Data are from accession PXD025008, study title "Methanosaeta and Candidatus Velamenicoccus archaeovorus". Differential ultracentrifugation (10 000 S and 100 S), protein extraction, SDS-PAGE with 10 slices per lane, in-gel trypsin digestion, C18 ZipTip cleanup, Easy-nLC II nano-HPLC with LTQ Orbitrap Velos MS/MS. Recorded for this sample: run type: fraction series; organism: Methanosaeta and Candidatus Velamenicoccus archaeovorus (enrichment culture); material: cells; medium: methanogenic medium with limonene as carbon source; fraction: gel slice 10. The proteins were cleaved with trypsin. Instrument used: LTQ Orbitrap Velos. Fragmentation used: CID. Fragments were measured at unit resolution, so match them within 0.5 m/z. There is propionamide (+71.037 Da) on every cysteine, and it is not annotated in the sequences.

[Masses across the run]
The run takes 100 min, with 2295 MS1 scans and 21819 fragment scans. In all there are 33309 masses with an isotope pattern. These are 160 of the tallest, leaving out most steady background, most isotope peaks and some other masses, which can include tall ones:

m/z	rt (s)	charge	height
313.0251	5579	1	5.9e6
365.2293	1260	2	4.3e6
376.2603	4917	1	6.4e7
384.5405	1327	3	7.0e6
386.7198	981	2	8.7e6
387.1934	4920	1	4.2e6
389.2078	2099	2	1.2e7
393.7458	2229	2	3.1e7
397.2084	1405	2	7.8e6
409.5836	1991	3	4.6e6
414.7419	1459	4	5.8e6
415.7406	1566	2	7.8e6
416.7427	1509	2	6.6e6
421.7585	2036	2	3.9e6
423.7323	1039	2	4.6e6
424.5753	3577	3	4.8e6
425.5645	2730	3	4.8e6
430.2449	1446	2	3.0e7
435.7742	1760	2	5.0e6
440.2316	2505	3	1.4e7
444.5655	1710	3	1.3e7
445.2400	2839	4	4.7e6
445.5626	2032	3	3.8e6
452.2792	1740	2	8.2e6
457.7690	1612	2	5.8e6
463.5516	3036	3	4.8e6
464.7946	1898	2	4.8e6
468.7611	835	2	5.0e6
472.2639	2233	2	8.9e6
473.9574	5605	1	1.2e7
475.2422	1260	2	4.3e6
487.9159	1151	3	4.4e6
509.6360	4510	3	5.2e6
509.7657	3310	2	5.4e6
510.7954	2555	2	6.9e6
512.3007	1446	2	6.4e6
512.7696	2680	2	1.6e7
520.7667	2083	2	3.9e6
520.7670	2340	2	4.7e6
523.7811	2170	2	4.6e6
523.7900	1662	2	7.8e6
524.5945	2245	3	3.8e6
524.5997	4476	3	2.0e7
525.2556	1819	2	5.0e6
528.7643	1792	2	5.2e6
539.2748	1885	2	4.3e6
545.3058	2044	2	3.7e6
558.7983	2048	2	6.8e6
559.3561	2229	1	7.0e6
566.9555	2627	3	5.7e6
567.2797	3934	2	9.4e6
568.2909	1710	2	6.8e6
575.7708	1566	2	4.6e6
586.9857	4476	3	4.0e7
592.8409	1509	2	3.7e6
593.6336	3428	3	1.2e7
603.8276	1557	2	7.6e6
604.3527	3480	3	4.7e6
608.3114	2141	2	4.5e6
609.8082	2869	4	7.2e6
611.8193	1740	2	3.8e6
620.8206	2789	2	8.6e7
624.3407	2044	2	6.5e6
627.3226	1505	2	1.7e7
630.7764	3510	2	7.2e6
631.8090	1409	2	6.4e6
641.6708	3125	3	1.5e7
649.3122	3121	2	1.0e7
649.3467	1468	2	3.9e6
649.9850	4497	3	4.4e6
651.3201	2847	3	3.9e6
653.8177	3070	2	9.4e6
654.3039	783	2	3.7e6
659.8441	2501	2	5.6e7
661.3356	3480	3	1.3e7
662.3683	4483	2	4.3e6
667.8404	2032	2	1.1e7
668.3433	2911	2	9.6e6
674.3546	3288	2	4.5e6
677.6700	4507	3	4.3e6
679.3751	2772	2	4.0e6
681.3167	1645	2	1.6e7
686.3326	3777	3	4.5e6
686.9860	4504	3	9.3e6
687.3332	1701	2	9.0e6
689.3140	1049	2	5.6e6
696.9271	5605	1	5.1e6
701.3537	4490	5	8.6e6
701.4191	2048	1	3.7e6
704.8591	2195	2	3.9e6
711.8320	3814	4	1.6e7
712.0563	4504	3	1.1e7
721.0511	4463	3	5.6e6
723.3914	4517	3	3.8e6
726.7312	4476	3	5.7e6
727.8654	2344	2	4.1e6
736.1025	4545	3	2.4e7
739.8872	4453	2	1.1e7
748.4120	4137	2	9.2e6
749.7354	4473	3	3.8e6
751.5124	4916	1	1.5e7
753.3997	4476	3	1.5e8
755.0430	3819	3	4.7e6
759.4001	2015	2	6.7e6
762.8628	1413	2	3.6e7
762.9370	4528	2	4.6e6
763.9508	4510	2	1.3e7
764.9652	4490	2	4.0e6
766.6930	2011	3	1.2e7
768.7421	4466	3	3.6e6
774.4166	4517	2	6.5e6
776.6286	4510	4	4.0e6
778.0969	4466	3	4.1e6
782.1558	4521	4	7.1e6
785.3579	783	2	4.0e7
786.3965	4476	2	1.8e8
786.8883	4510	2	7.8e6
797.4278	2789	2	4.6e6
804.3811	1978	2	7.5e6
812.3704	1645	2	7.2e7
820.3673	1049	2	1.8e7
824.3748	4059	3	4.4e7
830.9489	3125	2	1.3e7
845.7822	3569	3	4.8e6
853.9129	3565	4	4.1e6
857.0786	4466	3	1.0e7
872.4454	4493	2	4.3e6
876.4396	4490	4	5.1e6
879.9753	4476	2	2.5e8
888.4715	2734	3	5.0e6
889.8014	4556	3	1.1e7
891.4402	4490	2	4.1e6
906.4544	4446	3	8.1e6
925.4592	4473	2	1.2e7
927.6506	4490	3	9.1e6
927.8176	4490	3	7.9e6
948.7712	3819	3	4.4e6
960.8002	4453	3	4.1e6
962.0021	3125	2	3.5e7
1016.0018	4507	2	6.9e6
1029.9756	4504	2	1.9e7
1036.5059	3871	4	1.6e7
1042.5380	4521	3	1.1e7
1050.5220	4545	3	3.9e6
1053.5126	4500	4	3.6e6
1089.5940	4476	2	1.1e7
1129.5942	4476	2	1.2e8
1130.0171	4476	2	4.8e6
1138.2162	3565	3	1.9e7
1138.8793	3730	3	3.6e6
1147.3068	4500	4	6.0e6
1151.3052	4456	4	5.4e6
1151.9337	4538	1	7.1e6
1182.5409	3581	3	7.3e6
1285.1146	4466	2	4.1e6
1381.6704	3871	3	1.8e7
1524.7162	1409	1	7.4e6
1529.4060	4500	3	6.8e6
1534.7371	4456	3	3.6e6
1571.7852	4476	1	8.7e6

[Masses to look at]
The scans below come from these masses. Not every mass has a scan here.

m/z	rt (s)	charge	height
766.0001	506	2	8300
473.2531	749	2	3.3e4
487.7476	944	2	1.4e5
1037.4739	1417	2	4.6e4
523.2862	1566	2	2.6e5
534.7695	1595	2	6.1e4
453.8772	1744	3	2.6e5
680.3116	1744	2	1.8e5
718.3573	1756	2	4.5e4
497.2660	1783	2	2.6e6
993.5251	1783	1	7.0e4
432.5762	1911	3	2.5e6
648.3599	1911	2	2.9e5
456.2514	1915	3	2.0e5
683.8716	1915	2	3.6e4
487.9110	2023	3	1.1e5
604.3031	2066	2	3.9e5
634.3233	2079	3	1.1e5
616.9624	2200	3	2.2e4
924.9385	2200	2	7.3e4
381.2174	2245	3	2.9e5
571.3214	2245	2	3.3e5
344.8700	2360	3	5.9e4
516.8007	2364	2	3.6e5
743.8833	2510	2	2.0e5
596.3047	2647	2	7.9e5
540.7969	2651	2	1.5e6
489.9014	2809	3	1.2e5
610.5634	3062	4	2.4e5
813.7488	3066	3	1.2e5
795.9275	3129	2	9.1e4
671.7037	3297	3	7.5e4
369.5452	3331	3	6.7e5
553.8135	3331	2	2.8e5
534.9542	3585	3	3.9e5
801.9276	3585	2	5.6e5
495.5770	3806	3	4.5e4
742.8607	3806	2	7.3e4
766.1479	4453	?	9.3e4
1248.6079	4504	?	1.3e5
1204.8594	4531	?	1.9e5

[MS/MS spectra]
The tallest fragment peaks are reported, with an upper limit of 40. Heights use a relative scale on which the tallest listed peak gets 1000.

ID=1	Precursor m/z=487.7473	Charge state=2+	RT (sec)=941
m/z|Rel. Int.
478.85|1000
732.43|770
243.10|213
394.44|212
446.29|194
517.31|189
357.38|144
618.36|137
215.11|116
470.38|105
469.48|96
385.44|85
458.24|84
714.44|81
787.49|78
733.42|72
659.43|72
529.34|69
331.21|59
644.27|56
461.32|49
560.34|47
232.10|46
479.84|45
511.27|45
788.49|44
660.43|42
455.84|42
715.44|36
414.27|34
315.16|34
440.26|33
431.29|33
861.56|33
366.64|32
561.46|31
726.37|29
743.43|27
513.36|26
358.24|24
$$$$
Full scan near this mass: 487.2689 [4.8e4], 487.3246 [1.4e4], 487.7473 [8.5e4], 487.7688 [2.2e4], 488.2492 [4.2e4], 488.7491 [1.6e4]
Fragment assignments: p-H2O^2 at 478.85 | y7 at 732.43 | b2 at 243.10 | y4 at 446.29 | y5 at 517.31 | b3 at 357.38 | y6 at 618.36 | a2 or y2-NH3 at 215.11 | b4 at 458.24 | y7-H2O at 714.44 | y7 13C at 733.42 | b5 at 529.34 | y3 at 331.21 | b6 at 644.27 | y2 at 232.10 | b5-H2O at 511.27 | b4-H2O at 440.26 | y8^2 at 431.29 | y8 at 861.56 | b7-NH3 at 726.37 | b7 at 743.43 | b3 13C at 358.24
Leading candidate: LENTADVGR (firm, 99%)

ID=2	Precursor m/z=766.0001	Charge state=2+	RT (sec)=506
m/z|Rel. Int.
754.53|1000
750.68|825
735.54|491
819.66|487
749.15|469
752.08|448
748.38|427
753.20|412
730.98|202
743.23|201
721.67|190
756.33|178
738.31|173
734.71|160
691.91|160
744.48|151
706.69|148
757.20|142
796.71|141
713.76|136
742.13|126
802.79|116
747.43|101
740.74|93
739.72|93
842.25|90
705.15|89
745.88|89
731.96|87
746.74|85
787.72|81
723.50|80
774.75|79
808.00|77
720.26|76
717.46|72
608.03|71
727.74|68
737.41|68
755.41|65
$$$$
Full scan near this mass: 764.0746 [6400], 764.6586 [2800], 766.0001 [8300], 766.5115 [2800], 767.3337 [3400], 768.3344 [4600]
Fragment assignments: nothing assigned
Leading candidate: no confident match

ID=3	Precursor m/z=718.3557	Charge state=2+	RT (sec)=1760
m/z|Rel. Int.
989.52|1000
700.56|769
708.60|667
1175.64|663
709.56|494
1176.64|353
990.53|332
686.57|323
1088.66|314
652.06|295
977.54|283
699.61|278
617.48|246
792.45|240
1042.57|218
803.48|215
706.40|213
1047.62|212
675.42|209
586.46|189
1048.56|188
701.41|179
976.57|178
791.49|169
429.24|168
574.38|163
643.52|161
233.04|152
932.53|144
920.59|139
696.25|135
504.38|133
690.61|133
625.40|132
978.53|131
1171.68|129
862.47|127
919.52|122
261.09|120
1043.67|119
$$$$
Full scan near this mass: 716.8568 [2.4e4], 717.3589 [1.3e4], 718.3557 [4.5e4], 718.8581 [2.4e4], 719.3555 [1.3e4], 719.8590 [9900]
Fragment assignments: y9 at 989.52 | y11 at 1175.64 | y11 13C at 1176.64 | y9 13C at 990.53 | y10 at 1088.66 | y7 at 803.48 | b10 at 1047.62 | y6 at 675.42 | b4-H2O at 429.24 | y5 at 574.38 | a2 at 233.04 | y8 at 932.53 | b5 at 504.38 | b8 at 862.47 | b9 at 919.52 | b2 at 261.09
Leading candidate: M[+15.9949]ISVGEQTGQLEK (firm, 99%)

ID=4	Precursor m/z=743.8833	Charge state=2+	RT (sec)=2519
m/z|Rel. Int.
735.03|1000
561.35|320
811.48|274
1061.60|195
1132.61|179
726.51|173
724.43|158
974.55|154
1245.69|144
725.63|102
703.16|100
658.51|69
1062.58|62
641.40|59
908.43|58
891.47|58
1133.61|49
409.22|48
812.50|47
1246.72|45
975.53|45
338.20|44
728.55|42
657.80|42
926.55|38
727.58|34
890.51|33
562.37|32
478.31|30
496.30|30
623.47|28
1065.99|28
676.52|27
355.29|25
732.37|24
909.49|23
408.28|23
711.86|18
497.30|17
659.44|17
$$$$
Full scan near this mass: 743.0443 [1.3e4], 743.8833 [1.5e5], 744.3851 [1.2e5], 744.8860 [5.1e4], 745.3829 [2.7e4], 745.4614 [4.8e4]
Fragment assignments: p-H2O^2 at 735.03 | y5 at 561.35 | y7 at 811.48 | y9 at 1061.60 | y10 at 1132.61 | y6 at 724.43 | y8 at 974.55 | y11 at 1245.69 | b6-H2O at 658.51 | b8-H2O at 908.43 | y10 13C at 1133.61 | b4-NH3 at 409.22 | y7 13C at 812.50 | y11 13C at 1246.72 | y8 13C at 975.53 | b3-NH3 at 338.20 | b8 at 926.55 | y5 13C at 562.37 | b5-NH3 at 496.30 | y11^2 at 623.47 | b6 at 676.52 | b3 at 355.29 | b4-H2O at 408.28
Leading candidate: QIIASYSYPGM[+15.9949]IK (firm, 99%)

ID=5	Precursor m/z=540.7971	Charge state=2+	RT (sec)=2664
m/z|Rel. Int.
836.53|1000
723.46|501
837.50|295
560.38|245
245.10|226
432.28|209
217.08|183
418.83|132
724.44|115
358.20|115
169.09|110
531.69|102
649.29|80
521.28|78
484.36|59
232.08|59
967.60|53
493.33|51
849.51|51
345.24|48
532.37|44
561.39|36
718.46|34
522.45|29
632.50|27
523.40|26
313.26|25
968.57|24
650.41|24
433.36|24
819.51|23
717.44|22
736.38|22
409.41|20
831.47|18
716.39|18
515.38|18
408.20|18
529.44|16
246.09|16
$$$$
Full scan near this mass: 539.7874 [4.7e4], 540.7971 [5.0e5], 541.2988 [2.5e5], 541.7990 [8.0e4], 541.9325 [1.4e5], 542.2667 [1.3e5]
Fragment assignments: y7 at 836.53 | y6 at 723.46 | y7 13C at 837.50 | y5 at 560.38 | b2 at 245.10 | y4 at 432.28 | a2 at 217.08 | y7^2 at 418.83 | y6 13C at 724.44 | b3 at 358.20 | p-H2O^2 at 531.69 | b5 at 649.29 | b4 at 521.28 | y8^2 at 484.36 | y2 at 232.08 | y8 at 967.60 | a4 at 493.33 | b7 at 849.51 | y3 at 345.24 | y5 13C at 561.39 | b6-H2O at 718.46 | b4 13C at 522.45 | y8 13C at 968.57 | b5 13C at 650.41 | y4 13C at 433.36 | y7-NH3 at 819.51 | b6 at 736.38 | b7-H2O at 831.47
Leading candidate: IMLYQSLGR (firm, 99%)

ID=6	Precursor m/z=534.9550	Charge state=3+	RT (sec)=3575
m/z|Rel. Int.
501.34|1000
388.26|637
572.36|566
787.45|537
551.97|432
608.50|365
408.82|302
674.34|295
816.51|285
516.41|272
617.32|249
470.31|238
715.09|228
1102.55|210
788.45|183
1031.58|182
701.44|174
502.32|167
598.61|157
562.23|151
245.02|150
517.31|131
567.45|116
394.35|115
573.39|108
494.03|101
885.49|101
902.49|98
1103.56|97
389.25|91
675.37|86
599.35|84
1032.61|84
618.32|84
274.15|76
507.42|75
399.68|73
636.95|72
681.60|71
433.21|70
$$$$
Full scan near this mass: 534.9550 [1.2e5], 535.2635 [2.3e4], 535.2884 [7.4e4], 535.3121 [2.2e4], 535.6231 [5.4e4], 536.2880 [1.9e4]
Fragment assignments: y4 at 501.34 | y3 at 388.26 | y5 at 572.36 | b7 at 787.45 | b10^2 at 551.97 | b11^2 at 608.50 | y7^2 at 408.82 | b6 at 674.34 | y7 at 816.51 | b9^2 at 516.41 | b5 at 617.32 | b4 at 470.31 | b13^2 at 715.09 | b10 at 1102.55 | b7 13C at 788.45 | b9 at 1031.58 | y6 at 701.44 | y4 13C at 502.32 | y10^2 at 567.45 | b7^2 at 394.35 | y5 13C at 573.39 | y9^2 at 494.03 | b8-NH3 at 885.49 | b8 at 902.49 | b10 13C at 1103.56 | y3 13C at 389.25 | b6 13C at 675.37 | b5-H2O or b11-H2O^2 at 599.35 | b9 13C at 1032.61 | b5 13C at 618.32 | y2 at 274.15 | b9-H2O^2 at 507.42 | y7-H2O^2 at 399.68 | y12^2 at 681.60
Leading candidate: IQEVFGIDEAINVR (firm, 99%)

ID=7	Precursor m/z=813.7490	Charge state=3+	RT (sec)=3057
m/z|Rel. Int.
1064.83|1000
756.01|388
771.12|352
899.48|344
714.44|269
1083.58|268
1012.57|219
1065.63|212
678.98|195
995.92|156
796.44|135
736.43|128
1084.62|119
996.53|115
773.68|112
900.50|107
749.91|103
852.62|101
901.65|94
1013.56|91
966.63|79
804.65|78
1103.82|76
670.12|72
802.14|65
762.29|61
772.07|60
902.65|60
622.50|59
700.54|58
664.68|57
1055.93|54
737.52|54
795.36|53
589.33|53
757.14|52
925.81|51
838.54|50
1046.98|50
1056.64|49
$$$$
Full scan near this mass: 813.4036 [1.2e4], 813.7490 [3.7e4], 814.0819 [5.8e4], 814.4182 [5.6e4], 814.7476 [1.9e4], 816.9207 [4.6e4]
Fragment assignments: y18^2 at 1064.83 | y19^3 at 756.01 | b14^2 at 771.12 | y7 at 899.48 | b13^2 at 714.44 | y9 at 1083.58 | y8 at 1012.57 | b12^2 at 678.98 | y6 at 736.43 | y9 13C at 1084.62 | y7 13C at 900.50 | b15^2 at 852.62 | y8 13C at 1013.56 | b11^2 at 622.50 | y5 at 589.33 | b8 at 838.54 | b18^2 at 1046.98
Leading candidate: SSHPVESNKYNIAIYFNQISK (firm, 99%)

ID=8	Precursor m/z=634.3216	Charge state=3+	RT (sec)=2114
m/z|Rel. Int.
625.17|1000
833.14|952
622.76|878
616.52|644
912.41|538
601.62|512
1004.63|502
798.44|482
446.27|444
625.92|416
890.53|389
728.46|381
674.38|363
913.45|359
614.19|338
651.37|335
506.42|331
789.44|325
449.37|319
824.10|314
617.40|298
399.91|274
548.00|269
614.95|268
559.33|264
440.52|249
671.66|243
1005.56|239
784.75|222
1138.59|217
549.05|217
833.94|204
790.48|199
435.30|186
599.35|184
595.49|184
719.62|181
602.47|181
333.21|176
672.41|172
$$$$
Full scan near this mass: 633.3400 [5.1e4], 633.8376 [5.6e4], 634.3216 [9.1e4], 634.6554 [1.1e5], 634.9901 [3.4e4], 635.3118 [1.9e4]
Fragment assignments: y15^2 at 833.14 | y16^3 at 601.62 | y9 at 1004.63 | b7 at 798.44 | y4 at 446.27 | y8 at 890.53 | b13^2 at 728.46 | y6 at 674.38 | b11^2 at 614.19 | b9^2 at 506.42 | y7 at 789.44 | b8^2 at 449.37 | b7^2 at 399.91 | b10-H2O^2 at 548.00 | y5 at 559.33 | b8-H2O^2 at 440.52 | b12^2 at 671.66 | y9 13C at 1005.56 | b14^2 at 784.75 | y7 13C at 790.48 | b13-H2O^2 at 719.62 | y3 at 333.21
Leading candidate: VHKFGNDVNTDDIISAR (firm, 99%)

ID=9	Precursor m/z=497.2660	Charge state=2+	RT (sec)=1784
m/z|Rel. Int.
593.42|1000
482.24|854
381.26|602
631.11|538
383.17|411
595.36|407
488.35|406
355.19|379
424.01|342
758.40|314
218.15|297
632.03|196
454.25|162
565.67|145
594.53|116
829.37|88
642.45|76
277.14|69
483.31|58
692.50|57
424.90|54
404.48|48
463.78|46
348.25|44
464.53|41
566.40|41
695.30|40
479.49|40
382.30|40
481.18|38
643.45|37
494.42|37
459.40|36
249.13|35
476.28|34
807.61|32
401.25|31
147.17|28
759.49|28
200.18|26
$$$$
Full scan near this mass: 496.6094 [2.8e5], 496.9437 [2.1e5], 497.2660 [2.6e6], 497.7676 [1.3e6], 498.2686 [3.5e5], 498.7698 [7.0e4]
Fragment assignments: y5 at 593.42 | b5-H2O at 482.24 | y3 at 381.26 | b4-H2O at 383.17 | b6-H2O at 595.36 | p-H2O^2 at 488.35 | b7-H2O at 758.40 | y2 at 218.15 | y5 13C at 594.53 | b8-H2O at 829.37 | b5-H2O 13C at 483.31 | y6 at 692.50 | y7^2 at 404.48 | y3 13C at 382.30 | y4 at 494.42 | y4-H2O at 476.28 | y7 at 807.61 | b4 at 401.25 | y1 at 147.17 | b7-H2O 13C at 759.49 | y2-H2O at 200.18
Leading candidate: EGDVVLYAK (firm, 99%)

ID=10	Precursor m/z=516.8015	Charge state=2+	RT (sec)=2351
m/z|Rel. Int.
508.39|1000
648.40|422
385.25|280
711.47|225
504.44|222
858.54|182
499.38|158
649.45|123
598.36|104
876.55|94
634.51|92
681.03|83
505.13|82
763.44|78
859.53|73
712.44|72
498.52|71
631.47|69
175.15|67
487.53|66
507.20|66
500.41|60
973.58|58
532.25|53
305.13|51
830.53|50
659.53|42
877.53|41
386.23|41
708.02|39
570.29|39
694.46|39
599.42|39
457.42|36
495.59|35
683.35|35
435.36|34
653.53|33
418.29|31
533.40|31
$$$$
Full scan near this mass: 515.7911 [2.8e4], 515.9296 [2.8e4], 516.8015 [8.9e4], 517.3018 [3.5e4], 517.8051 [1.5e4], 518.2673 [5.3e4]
Fragment assignments: y5 at 648.40 | b3 at 385.25 | b6 at 711.47 | b7 at 858.54 | b4 at 499.38 | y5 13C at 649.45 | b5 at 598.36 | y7 at 876.55 | y6 at 763.44 | b6 13C at 712.44 | y5-NH3 at 631.47 | y1 at 175.15 | b4 13C at 500.41 | y2-NH3 at 305.13 | a7 at 830.53 | y7 13C at 877.53 | b3 13C at 386.23 | b6-NH3 at 694.46 | b5 13C at 599.42 | y3 at 435.36 | y3-NH3 at 418.29
Leading candidate: RLDNVLFR (firm, 99%)

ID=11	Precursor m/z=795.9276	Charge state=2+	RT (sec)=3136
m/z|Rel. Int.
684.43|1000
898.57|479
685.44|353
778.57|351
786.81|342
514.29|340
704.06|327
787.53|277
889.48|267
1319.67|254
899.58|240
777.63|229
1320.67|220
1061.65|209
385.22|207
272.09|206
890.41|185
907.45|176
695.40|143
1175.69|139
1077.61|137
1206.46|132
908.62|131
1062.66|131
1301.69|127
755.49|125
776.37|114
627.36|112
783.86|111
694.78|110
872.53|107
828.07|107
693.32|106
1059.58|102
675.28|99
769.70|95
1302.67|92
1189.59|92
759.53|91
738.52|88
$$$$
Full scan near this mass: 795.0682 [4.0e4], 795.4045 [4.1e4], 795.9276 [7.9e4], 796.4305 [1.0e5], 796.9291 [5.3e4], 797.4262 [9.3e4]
Fragment assignments: y6 at 684.43 | y8 at 898.57 | y6 13C at 685.44 | p-H2O^2 at 786.81 | y4 at 514.29 | y13^2 at 704.06 | b9-H2O at 889.48 | y12 or b13 at 1319.67 | y8 13C at 899.58 | y9 at 1061.65 | y3 at 385.22 | y2 or b3 at 272.09 | b9 at 907.45 | y10 at 1175.69 | b11 at 1077.61 | b12 at 1206.46 | b9 13C at 908.62 | y9 13C at 1062.66 | b13-H2O or y12-H2O at 1301.69 | b8-H2O at 776.37 | y5 at 627.36 | b7 at 693.32 | b11-H2O at 1059.58 | b7-H2O at 675.28 | b12-NH3 at 1189.59
Leading candidate: LASGSNYTIGLEIPR (firm, 99%)

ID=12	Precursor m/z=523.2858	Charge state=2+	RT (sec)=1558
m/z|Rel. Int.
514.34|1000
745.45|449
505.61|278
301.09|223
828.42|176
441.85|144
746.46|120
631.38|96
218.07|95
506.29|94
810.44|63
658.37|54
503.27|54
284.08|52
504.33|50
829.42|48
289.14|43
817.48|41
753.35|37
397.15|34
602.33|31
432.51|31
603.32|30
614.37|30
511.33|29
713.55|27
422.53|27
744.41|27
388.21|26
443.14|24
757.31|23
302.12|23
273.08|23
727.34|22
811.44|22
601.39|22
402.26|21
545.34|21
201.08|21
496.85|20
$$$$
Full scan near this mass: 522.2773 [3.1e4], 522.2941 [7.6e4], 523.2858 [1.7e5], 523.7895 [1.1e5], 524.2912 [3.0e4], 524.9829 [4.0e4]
Fragment assignments: p-H2O^2 at 514.34 | y7 at 745.45 | b2 at 301.09 | b7 at 828.42 | y8^2 at 441.85 | y7 13C at 746.46 | y2 at 218.07 | b7-H2O at 810.44 | y6 at 658.37 | b7 13C at 829.42 | b5 at 614.37 | b3 at 388.21 | y7-H2O at 727.34 | b7-H2O 13C at 811.44 | y5 at 545.34 | y2-NH3 at 201.08
Leading candidate: YHSLLVDAK (good, 95%)

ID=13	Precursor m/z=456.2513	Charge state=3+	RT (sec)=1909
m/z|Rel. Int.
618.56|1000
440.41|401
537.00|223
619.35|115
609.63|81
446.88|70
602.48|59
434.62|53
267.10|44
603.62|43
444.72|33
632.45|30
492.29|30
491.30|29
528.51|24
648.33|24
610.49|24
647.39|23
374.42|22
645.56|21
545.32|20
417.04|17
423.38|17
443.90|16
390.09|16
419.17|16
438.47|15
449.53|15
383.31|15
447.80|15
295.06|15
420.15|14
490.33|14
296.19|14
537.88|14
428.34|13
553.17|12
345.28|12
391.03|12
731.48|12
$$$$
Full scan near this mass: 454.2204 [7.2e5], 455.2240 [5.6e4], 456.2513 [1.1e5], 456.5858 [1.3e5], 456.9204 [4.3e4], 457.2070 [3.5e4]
Fragment assignments: y11^2 at 618.56 | y4-H2O at 440.41 | y10^2 at 537.00 | y11-H2O^2 at 609.63 | y6 at 602.48 | a2 at 267.10
Leading candidate: MYKVNEGSLVVK (firm, 99%)

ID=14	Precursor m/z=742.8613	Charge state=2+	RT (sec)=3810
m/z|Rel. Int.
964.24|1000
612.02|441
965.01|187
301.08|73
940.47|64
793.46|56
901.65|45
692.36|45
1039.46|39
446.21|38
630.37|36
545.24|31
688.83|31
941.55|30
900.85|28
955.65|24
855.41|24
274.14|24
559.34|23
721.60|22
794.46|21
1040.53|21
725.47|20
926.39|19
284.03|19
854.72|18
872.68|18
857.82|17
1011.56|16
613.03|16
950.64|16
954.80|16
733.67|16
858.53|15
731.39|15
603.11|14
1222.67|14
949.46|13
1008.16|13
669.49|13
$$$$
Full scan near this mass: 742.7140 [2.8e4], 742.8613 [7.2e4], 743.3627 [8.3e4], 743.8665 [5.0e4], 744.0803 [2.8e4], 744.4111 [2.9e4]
Fragment assignments: y11^2 at 612.02 | y8 at 940.47 | y7 at 793.46 | b6 at 692.36 | b9 at 1039.46 | y6 at 630.37 | b5 at 545.24 | y8 13C at 941.55 | b7 at 855.41 | y2 at 274.14 | y5 at 559.34 | y7 13C at 794.46 | b9 13C at 1040.53 | b8 at 926.39
Leading candidate: FDPNAFYAIGDVR (firm, 99%)

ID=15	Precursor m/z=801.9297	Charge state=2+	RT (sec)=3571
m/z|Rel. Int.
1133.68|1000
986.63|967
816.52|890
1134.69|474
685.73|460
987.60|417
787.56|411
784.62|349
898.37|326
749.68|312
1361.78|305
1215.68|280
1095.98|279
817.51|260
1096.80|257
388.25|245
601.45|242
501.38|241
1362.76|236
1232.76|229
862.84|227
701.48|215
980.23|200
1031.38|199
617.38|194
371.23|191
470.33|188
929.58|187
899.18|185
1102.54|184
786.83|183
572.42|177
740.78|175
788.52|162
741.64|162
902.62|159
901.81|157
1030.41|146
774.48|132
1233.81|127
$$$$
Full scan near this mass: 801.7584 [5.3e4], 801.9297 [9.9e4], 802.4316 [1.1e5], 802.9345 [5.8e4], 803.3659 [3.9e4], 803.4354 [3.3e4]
The same neutral mass as scan 6, at another charge and at about the same time. Recurring here: that scan's b7, b8, b10, y3, y4, y5, y6 and y7.
Fragment assignments: y10 at 1133.68 | y9 at 986.63 | y7 at 816.52 | y10 13C at 1134.69 | y9 13C at 987.60 | b7 at 787.56 | y12 at 1361.78 | b11 at 1215.68 | y7 13C at 817.51 | y3 at 388.25 | y4 at 501.38 | y12 13C at 1362.76 | y11 at 1232.76 | y6 at 701.48 | b5 at 617.38 | b3 at 371.23 | b4 at 470.33 | y8 at 929.58 | b10 at 1102.54 | y5 at 572.42 | b7 13C at 788.52 | b8 at 902.62 | y11 13C at 1233.81
Leading candidate: IQEVFGIDEAINVR (firm, 99%)

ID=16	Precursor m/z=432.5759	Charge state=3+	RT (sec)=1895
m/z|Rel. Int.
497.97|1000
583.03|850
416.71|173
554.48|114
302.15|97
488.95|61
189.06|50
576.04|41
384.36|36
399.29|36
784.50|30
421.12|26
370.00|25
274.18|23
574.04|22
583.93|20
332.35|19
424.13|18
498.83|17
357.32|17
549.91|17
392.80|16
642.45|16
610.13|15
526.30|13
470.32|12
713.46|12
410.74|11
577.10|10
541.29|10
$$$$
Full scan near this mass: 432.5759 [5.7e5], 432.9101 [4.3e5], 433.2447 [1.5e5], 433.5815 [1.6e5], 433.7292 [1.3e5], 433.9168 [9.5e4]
Fragment assignments: y10^2 at 497.97 | y12^2 at 583.03 | y11^2 at 554.48 | b3 at 302.15 | y10-H2O^2 at 488.95 | b2 at 189.06 | b4 at 399.29 | y8 at 784.50 | a3 at 274.18 | y12-H2O^2 at 574.04 | y7 at 713.46
Leading candidate: MGIPIAATAHSVK (firm, 99%)

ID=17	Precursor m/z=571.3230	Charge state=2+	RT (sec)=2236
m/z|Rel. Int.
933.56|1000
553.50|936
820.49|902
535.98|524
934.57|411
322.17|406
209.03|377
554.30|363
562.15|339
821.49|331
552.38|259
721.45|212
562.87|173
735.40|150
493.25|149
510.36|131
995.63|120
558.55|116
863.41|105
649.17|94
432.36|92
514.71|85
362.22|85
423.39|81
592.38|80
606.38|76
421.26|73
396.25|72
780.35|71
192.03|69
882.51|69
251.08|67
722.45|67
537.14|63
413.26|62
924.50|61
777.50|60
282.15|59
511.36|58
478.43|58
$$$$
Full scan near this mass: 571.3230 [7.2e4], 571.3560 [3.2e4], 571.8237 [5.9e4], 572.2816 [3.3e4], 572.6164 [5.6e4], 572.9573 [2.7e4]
Fragment assignments: y8 at 933.56 | y7 at 820.49 | y9^2 at 535.98 | y8 13C at 934.57 | b3 at 322.17 | b2 at 209.03 | p-H2O^2 at 562.15 | y7 13C at 821.49 | y6 at 721.45 | b9 at 995.63 | y5 at 592.38 | b4 at 421.26 | y6 13C at 722.45 | b8 at 924.50 | b7 at 777.50 | y4 at 478.43
Leading candidate: AHIVENLFAK (firm, 99%)

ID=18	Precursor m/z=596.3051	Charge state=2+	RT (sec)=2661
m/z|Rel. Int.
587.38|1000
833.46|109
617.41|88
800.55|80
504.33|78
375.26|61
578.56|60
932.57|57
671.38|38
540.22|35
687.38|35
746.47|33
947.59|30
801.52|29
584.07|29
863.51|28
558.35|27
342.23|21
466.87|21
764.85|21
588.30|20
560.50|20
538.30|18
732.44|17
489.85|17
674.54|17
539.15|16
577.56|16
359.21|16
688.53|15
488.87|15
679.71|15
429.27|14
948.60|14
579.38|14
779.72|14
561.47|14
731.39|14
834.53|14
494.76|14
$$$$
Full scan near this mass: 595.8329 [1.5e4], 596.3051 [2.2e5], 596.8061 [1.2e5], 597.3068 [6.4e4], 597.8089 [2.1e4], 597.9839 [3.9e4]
Fragment assignments: p-H2O^2 at 587.38 | y7 at 833.46 | y5 at 617.41 | b7-NH3 at 800.55 | y4 at 504.33 | y3 at 375.26 | y8 at 932.57 | b6-NH3 at 671.38 | y6 at 746.47 | b7-NH3 13C at 801.52 | b5-NH3 at 558.35 | b3-NH3 at 342.23 | y8^2 at 466.87 | y7 13C at 834.53
Leading candidate: QMVSELESLR (firm, 99%)

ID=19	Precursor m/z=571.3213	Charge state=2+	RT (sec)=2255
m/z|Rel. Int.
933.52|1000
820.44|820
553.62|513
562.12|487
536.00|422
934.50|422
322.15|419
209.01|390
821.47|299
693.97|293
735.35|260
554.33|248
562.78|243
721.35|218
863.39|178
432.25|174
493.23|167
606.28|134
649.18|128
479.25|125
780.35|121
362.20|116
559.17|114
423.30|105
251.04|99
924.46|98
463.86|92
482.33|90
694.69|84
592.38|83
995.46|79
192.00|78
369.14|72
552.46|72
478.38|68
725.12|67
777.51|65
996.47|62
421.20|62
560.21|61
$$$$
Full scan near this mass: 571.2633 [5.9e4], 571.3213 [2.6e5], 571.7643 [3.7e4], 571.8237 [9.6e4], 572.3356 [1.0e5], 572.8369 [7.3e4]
Same precursor as scan 17 and at about the same time. The peaks in common include scan 17's b8, b9, y4, y5, y6, y7, y8 and y9^2.
Fragment assignments: y8 at 933.52 | y7 at 820.44 | p-H2O^2 at 562.12 | y9^2 at 536.00 | y8 13C at 934.50 | b3 at 322.15 | b2 at 209.01 | y7 13C at 821.47 | y6 at 721.35 | b8 at 924.46 | y5 at 592.38 | b9 at 995.46 | b2-NH3 at 192.00 | y4 at 478.38 | b7 at 777.51 | b9 13C at 996.47 | b4 at 421.20
Leading candidate: AHIVENLFAK (firm, 99%)

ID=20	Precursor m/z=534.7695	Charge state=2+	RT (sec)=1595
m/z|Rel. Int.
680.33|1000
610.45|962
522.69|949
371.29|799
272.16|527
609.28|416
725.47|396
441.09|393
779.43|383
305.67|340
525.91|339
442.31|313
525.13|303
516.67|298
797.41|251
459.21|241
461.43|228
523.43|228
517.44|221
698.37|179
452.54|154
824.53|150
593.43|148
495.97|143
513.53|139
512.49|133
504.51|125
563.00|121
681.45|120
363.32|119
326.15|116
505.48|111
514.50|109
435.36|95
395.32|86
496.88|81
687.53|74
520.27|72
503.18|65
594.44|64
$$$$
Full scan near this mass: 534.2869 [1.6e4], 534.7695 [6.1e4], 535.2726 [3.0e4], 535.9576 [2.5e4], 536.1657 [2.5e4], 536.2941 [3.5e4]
Fragment assignments: b7-H2O at 680.33 | y6 at 610.45 | y3 at 371.29 | y2 at 272.16 | b6-H2O at 609.28 | y7 at 725.47 | b8-H2O at 779.43 | y6^2 at 305.67 | p-H2O^2 at 525.91 | b8 at 797.41 | b4 at 459.21 | b7 at 698.37 | y8 at 824.53 | y6-NH3 at 593.43 | b7-H2O 13C at 681.45 | y7^2 at 363.32 | b3-H2O at 326.15 | y6-NH3 13C at 594.44
Leading candidate: EDVDPAAVPR (firm, 99%)

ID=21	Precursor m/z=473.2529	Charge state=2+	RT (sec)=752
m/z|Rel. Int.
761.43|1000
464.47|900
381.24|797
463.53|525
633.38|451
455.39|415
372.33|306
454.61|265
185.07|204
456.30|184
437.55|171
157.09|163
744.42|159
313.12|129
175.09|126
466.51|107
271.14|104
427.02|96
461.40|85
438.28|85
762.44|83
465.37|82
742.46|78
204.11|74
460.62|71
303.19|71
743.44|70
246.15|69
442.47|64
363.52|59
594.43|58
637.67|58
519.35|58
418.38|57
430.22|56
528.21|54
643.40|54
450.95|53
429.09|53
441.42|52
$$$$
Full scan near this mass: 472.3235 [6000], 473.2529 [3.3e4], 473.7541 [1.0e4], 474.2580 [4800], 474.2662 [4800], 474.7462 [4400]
Fragment assignments: y7 at 761.43 | p-H2O^2 at 464.47 | y7^2 at 381.24 | y6 at 633.38 | y7-H2O^2 at 372.33 | b2 at 185.07 | a2 at 157.09 | y7-NH3 at 744.42 | b3 at 313.12 | b4 at 427.02 | y7 13C at 762.44 | b7 at 742.46 | y2 at 204.11 | y3 at 303.19 | y5 at 519.35 | y4 at 418.38 | b5 at 528.21 | b6 at 643.40
Leading candidate: AIQNTDVGK (firm, 99%)

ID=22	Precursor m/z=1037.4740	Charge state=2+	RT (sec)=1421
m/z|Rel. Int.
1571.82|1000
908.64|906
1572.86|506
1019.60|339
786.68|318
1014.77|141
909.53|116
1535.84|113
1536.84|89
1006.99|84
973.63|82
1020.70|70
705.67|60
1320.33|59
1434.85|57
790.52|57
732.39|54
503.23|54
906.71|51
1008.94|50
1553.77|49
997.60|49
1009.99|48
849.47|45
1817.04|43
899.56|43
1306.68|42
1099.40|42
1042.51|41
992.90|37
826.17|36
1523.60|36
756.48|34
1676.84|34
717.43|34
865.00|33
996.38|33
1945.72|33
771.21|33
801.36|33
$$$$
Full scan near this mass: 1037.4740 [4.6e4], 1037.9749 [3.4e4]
Fragment assignments: nothing assigned
Leading candidate: not identified

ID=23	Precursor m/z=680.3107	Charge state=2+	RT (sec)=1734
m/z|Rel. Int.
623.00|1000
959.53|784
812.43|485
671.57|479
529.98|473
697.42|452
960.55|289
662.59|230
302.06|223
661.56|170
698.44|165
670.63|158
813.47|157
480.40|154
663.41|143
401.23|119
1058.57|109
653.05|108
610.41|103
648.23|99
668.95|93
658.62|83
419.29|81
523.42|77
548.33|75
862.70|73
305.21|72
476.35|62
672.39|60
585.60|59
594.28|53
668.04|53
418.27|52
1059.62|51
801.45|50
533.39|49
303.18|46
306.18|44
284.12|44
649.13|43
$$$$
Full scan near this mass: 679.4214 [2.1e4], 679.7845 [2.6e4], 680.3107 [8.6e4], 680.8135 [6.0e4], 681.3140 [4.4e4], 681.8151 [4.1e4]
Fragment assignments: y11^2 at 623.00 | y8 at 959.53 | y7 at 812.43 | p-H2O^2 at 671.57 | y9^2 at 529.98 | y6 at 697.42 | y8 13C at 960.55 | b3 at 302.06 | y6 13C at 698.44 | y7 13C at 813.47 | y8^2 at 480.40 | b4 at 401.23 | y9 at 1058.57 | y5 at 610.41 | y4 at 523.42 | b5 at 548.33 | y10^2 at 594.28 | y9 13C at 1059.62 | b3-H2O at 284.12
Leading candidate: DGEVFDSSGYKR (firm, 99%)

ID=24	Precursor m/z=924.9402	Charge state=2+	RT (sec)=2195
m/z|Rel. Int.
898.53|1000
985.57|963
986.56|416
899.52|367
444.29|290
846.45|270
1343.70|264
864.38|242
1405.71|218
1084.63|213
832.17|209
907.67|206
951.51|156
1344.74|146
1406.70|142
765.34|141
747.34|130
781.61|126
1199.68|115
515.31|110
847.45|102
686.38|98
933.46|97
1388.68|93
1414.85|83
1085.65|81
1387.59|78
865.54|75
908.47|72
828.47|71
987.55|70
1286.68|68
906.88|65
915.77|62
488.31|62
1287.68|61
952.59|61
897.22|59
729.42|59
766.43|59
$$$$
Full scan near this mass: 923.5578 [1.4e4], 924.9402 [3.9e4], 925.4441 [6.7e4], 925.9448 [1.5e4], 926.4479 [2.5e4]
Fragment assignments: y9 at 898.53 | y10 at 985.57 | y10 13C at 986.56 | y9 13C at 899.52 | y4 at 444.29 | b9-H2O at 846.45 | y14 at 1343.70 | b9 at 864.38 | b15 at 1405.71 | y11 at 1084.63 | y17^2 at 832.17 | b10 at 951.51 | y14 13C at 1344.74 | b15 13C at 1406.70 | b8 at 765.34 | b8-H2O at 747.34 | y16^2 at 781.61 | y12 at 1199.68 | y5 at 515.31 | b9-H2O 13C at 847.45 | y7 at 686.38 | b10-H2O at 933.46 | b15-NH3 at 1388.68 | y15 at 1414.85 | y11 13C at 1085.65 | b15-H2O at 1387.59 | b9 13C at 865.54 | y13 at 1286.68 | b5-H2O at 488.31 | y13 13C at 1287.68 | b10 13C at 952.59 | b8 13C at 766.43
Leading candidate: SVTFAGSDVSPDGNAPTAR (firm, 99%)

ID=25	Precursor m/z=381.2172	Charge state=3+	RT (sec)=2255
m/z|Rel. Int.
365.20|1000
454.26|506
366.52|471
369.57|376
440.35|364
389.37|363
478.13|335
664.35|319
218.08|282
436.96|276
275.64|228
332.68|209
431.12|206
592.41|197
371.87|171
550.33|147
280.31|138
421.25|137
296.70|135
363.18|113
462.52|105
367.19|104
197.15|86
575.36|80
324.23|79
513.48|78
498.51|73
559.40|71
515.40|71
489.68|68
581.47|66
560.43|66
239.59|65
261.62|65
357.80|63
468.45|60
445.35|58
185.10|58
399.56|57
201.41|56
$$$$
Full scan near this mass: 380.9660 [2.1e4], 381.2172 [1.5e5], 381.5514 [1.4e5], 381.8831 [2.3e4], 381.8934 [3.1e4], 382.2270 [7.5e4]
Same neutral mass as scan 17, in a different charge state and at about the same time. Recurring here: scan 17's b4, y4 and y5.
Fragment assignments: y3 at 365.20 | b7^2 at 389.37 | y4 at 478.13 | b6 at 664.35 | y2 at 218.08 | b5^2 at 275.64 | b6^2 at 332.68 | y5 at 592.41 | b5 at 550.33 | b4 at 421.25 | y5^2 at 296.70 | y5-NH3 at 575.36 | b9^2 at 498.51
Leading candidate: AHIVENLFAK (firm, 99%)

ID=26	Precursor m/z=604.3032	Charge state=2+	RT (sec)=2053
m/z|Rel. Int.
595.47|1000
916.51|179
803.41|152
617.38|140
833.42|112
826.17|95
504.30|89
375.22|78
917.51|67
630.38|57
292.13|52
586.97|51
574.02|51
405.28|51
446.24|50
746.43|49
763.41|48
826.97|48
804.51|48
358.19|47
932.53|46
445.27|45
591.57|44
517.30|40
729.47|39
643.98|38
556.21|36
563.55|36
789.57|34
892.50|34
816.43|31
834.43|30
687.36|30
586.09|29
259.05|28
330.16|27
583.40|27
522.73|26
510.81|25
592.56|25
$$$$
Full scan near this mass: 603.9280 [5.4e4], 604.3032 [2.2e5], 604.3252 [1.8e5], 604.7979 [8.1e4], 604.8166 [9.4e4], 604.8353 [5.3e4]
Compared with scan 18, this peptide measures about 16.00 Da heavier. Shared peaks include that scan's y4, y5, y6 and y8.
Fragment assignments: p-H2O^2 at 595.47 | y5 at 617.38 | y7 or b7 at 833.42 | y4 at 504.30 | y6 at 746.43 | y8 at 932.53 | b4-NH3 at 445.27 | y6-NH3 at 729.47 | b6-NH3 at 687.36 | b2-NH3 at 259.05
Leading candidate: QM[+15.9949]VSELESLR (firm, 99%)

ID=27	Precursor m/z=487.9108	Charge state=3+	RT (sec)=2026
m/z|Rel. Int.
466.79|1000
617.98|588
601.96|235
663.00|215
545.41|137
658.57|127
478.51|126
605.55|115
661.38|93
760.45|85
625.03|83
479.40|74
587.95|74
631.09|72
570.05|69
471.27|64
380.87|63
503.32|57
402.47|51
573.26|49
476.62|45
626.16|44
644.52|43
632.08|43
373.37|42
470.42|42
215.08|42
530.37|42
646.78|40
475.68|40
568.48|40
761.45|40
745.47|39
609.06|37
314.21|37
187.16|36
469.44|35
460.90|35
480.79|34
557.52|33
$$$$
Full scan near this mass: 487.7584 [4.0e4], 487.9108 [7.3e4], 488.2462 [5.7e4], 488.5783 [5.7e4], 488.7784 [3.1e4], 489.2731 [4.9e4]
Fragment assignments: b5 at 617.98 | b10^2 at 601.96 | y11^2 at 663.00 | b9^2 at 545.41 | b11^2 at 658.57 | y10^2 at 605.55 | y9^2 at 570.05 | b4 at 471.27 | y3 at 373.37 | b8^2 at 480.79
Leading candidate: HDAFM[+15.9949]RADEILK (good, 95%)

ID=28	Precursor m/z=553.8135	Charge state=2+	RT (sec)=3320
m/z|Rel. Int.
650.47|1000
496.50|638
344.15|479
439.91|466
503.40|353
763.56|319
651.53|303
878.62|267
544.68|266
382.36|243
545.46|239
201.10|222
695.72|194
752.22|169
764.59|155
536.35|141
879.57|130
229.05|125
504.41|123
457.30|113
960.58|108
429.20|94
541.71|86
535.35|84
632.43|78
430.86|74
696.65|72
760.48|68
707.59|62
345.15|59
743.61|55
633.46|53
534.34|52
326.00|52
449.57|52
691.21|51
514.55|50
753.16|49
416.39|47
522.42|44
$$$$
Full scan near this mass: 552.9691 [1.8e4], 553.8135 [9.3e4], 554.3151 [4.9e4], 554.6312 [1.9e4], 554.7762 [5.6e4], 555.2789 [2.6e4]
Fragment assignments: y5 at 650.47 | y8^2 at 496.50 | b3 at 344.15 | y7^2 at 439.91 | y4 at 503.40 | y6 at 763.56 | y5 13C at 651.53 | y7 at 878.62 | p-H2O^2 at 544.68 | y6^2 at 382.36 | a2 at 201.10 | y6 13C at 764.59 | y7 13C at 879.57 | b2 at 229.05 | y4 13C at 504.41 | b4 at 457.30 | b8 at 960.58 | y5-H2O at 632.43 | y7-H2O^2 at 430.86 | y3 at 416.39
Leading candidate: DLDIFSLRK (firm, 99%)

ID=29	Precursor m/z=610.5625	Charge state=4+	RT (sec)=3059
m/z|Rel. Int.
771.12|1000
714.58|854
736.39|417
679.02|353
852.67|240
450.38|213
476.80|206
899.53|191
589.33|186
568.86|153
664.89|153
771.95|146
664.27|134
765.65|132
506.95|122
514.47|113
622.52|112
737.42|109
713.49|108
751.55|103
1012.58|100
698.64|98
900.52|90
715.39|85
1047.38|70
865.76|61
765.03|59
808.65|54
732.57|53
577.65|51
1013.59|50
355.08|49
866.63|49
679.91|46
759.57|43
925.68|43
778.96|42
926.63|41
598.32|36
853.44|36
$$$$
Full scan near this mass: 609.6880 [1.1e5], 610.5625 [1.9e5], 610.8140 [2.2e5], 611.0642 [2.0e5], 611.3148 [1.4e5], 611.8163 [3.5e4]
The same neutral mass as scan 7, in a different charge state and at about the same time. Shared peaks include scan 7's b12^2, b13^2, b14^2, b15^2, y5, y6, y7 and y8.
Fragment assignments: b14^2 at 771.12 | b13^2 at 714.58 | y6 at 736.39 | b12^2 at 679.02 | b15^2 at 852.67 | y7^2 at 450.38 | b13^3 at 476.80 | y7 at 899.53 | y5 at 589.33 | b15^3 at 568.86 | y8^2 at 506.95 | b14^3 at 514.47 | b11^2 at 622.52 | y8 at 1012.58 | b18^3 at 698.64 | y7 13C at 900.52 | y8 13C at 1013.59
Leading candidate: SSHPVESNKYNIAIYFNQISK (good, 90%)

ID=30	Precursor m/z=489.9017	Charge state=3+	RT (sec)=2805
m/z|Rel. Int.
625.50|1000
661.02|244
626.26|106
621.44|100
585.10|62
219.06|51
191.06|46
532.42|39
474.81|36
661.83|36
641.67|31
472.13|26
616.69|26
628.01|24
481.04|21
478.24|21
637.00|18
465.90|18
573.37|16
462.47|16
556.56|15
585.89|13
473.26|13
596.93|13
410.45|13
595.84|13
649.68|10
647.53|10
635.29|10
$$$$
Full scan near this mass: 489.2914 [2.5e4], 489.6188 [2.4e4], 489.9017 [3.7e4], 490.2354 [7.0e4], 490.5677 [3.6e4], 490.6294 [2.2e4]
Fragment assignments: y10^2 at 625.50 | y11^2 at 661.02 | b2 at 219.06 | a2 at 191.06 | y8^2 at 532.42 | y7^2 at 474.81
Leading candidate: FAGEDEQFHFIK (firm, 99%)

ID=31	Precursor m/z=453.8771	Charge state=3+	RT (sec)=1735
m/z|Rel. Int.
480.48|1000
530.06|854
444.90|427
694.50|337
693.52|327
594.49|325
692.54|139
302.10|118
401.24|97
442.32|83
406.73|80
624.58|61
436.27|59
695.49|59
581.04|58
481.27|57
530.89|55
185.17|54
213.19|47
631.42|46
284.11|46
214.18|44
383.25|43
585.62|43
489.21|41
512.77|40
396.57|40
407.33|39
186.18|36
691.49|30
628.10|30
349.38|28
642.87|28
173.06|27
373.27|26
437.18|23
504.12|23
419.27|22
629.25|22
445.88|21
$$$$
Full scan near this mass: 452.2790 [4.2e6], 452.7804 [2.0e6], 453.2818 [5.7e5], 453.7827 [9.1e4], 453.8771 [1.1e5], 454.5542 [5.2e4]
The same neutral mass as scan 23, in a different charge state and at about the same time. The peaks in common include scan 23's b3, b4, y8^2, y9^2 and y10^2.
Fragment assignments: y8^2 at 480.48 | y9^2 at 530.06 | y10^2 at 594.49 | b3 at 302.10 | b4 at 401.24 | y7^2 at 406.73 | b3-H2O at 284.11 | b4-H2O at 383.25 | y6^2 at 349.38 | b2 at 173.06
Leading candidate: DGEVFDSSGYKR (good, 90%)

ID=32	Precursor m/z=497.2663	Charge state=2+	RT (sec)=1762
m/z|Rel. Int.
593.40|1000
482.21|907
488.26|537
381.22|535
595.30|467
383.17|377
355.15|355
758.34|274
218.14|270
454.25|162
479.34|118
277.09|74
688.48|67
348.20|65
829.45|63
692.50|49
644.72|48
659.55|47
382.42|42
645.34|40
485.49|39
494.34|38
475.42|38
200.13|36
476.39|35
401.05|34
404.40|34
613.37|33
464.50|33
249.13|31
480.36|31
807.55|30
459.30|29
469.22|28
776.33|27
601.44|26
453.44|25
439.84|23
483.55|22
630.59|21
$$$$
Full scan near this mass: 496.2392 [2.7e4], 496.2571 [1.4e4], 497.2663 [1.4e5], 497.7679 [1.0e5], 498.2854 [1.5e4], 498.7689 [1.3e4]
Same precursor as scan 9 and at about the same time. Recurring here: that scan's b4, y2, y3, y4, y5, y6, y7 and y7^2.
Fragment assignments: y5 at 593.40 | b5-H2O at 482.21 | p-H2O^2 at 488.26 | y3 at 381.22 | b6-H2O at 595.30 | b4-H2O at 383.17 | b7-H2O at 758.34 | y2 at 218.14 | b8-H2O at 829.45 | y6 at 692.50 | y3 13C at 382.42 | y4 at 494.34 | y2-H2O at 200.13 | b4 at 401.05 | y7^2 at 404.40 | b6 at 613.37 | y7 at 807.55 | b7 at 776.33
Leading candidate: EGDVVLYAK (firm, 99%)

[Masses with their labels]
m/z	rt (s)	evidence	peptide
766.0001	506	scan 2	unknown
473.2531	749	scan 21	AIQNTDVGK
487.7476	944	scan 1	LENTADVGR
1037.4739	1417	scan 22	unknown
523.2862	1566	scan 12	YHSLLVDAK
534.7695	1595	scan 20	EDVDPAAVPR
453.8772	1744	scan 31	DGEVFDSSGYKR
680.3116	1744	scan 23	DGEVFDSSGYKR
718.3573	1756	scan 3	M[+15.9949]ISVGEQTGQLEK
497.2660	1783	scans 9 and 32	EGDVVLYAK
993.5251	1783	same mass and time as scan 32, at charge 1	EGDVVLYAK
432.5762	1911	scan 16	MGIPIAATAHSVK
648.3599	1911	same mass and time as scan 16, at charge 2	MGIPIAATAHSVK
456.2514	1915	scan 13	MYKVNEGSLVVK
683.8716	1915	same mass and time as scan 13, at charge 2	MYKVNEGSLVVK
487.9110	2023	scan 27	HDAFM[+15.9949]RADEILK
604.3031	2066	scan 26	QM[+15.9949]VSELESLR
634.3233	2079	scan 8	VHKFGNDVNTDDIISAR
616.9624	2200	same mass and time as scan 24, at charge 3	SVTFAGSDVSPDGNAPTAR
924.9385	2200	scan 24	SVTFAGSDVSPDGNAPTAR
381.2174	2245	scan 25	AHIVENLFAK
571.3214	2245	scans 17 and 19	AHIVENLFAK
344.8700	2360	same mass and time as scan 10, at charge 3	RLDNVLFR
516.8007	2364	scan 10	RLDNVLFR
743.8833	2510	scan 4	QIIASYSYPGM[+15.9949]IK
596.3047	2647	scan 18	QMVSELESLR
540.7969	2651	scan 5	IMLYQSLGR
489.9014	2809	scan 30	FAGEDEQFHFIK
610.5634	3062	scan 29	SSHPVESNKYNIAIYFNQISK
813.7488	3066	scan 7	SSHPVESNKYNIAIYFNQISK
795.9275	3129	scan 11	LASGSNYTIGLEIPR
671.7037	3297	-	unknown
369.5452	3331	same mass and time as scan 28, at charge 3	DLDIFSLRK
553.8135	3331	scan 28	DLDIFSLRK
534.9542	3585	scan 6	IQEVFGIDEAINVR
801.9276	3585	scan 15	IQEVFGIDEAINVR
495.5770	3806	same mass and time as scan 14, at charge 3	FDPNAFYAIGDVR
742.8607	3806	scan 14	FDPNAFYAIGDVR
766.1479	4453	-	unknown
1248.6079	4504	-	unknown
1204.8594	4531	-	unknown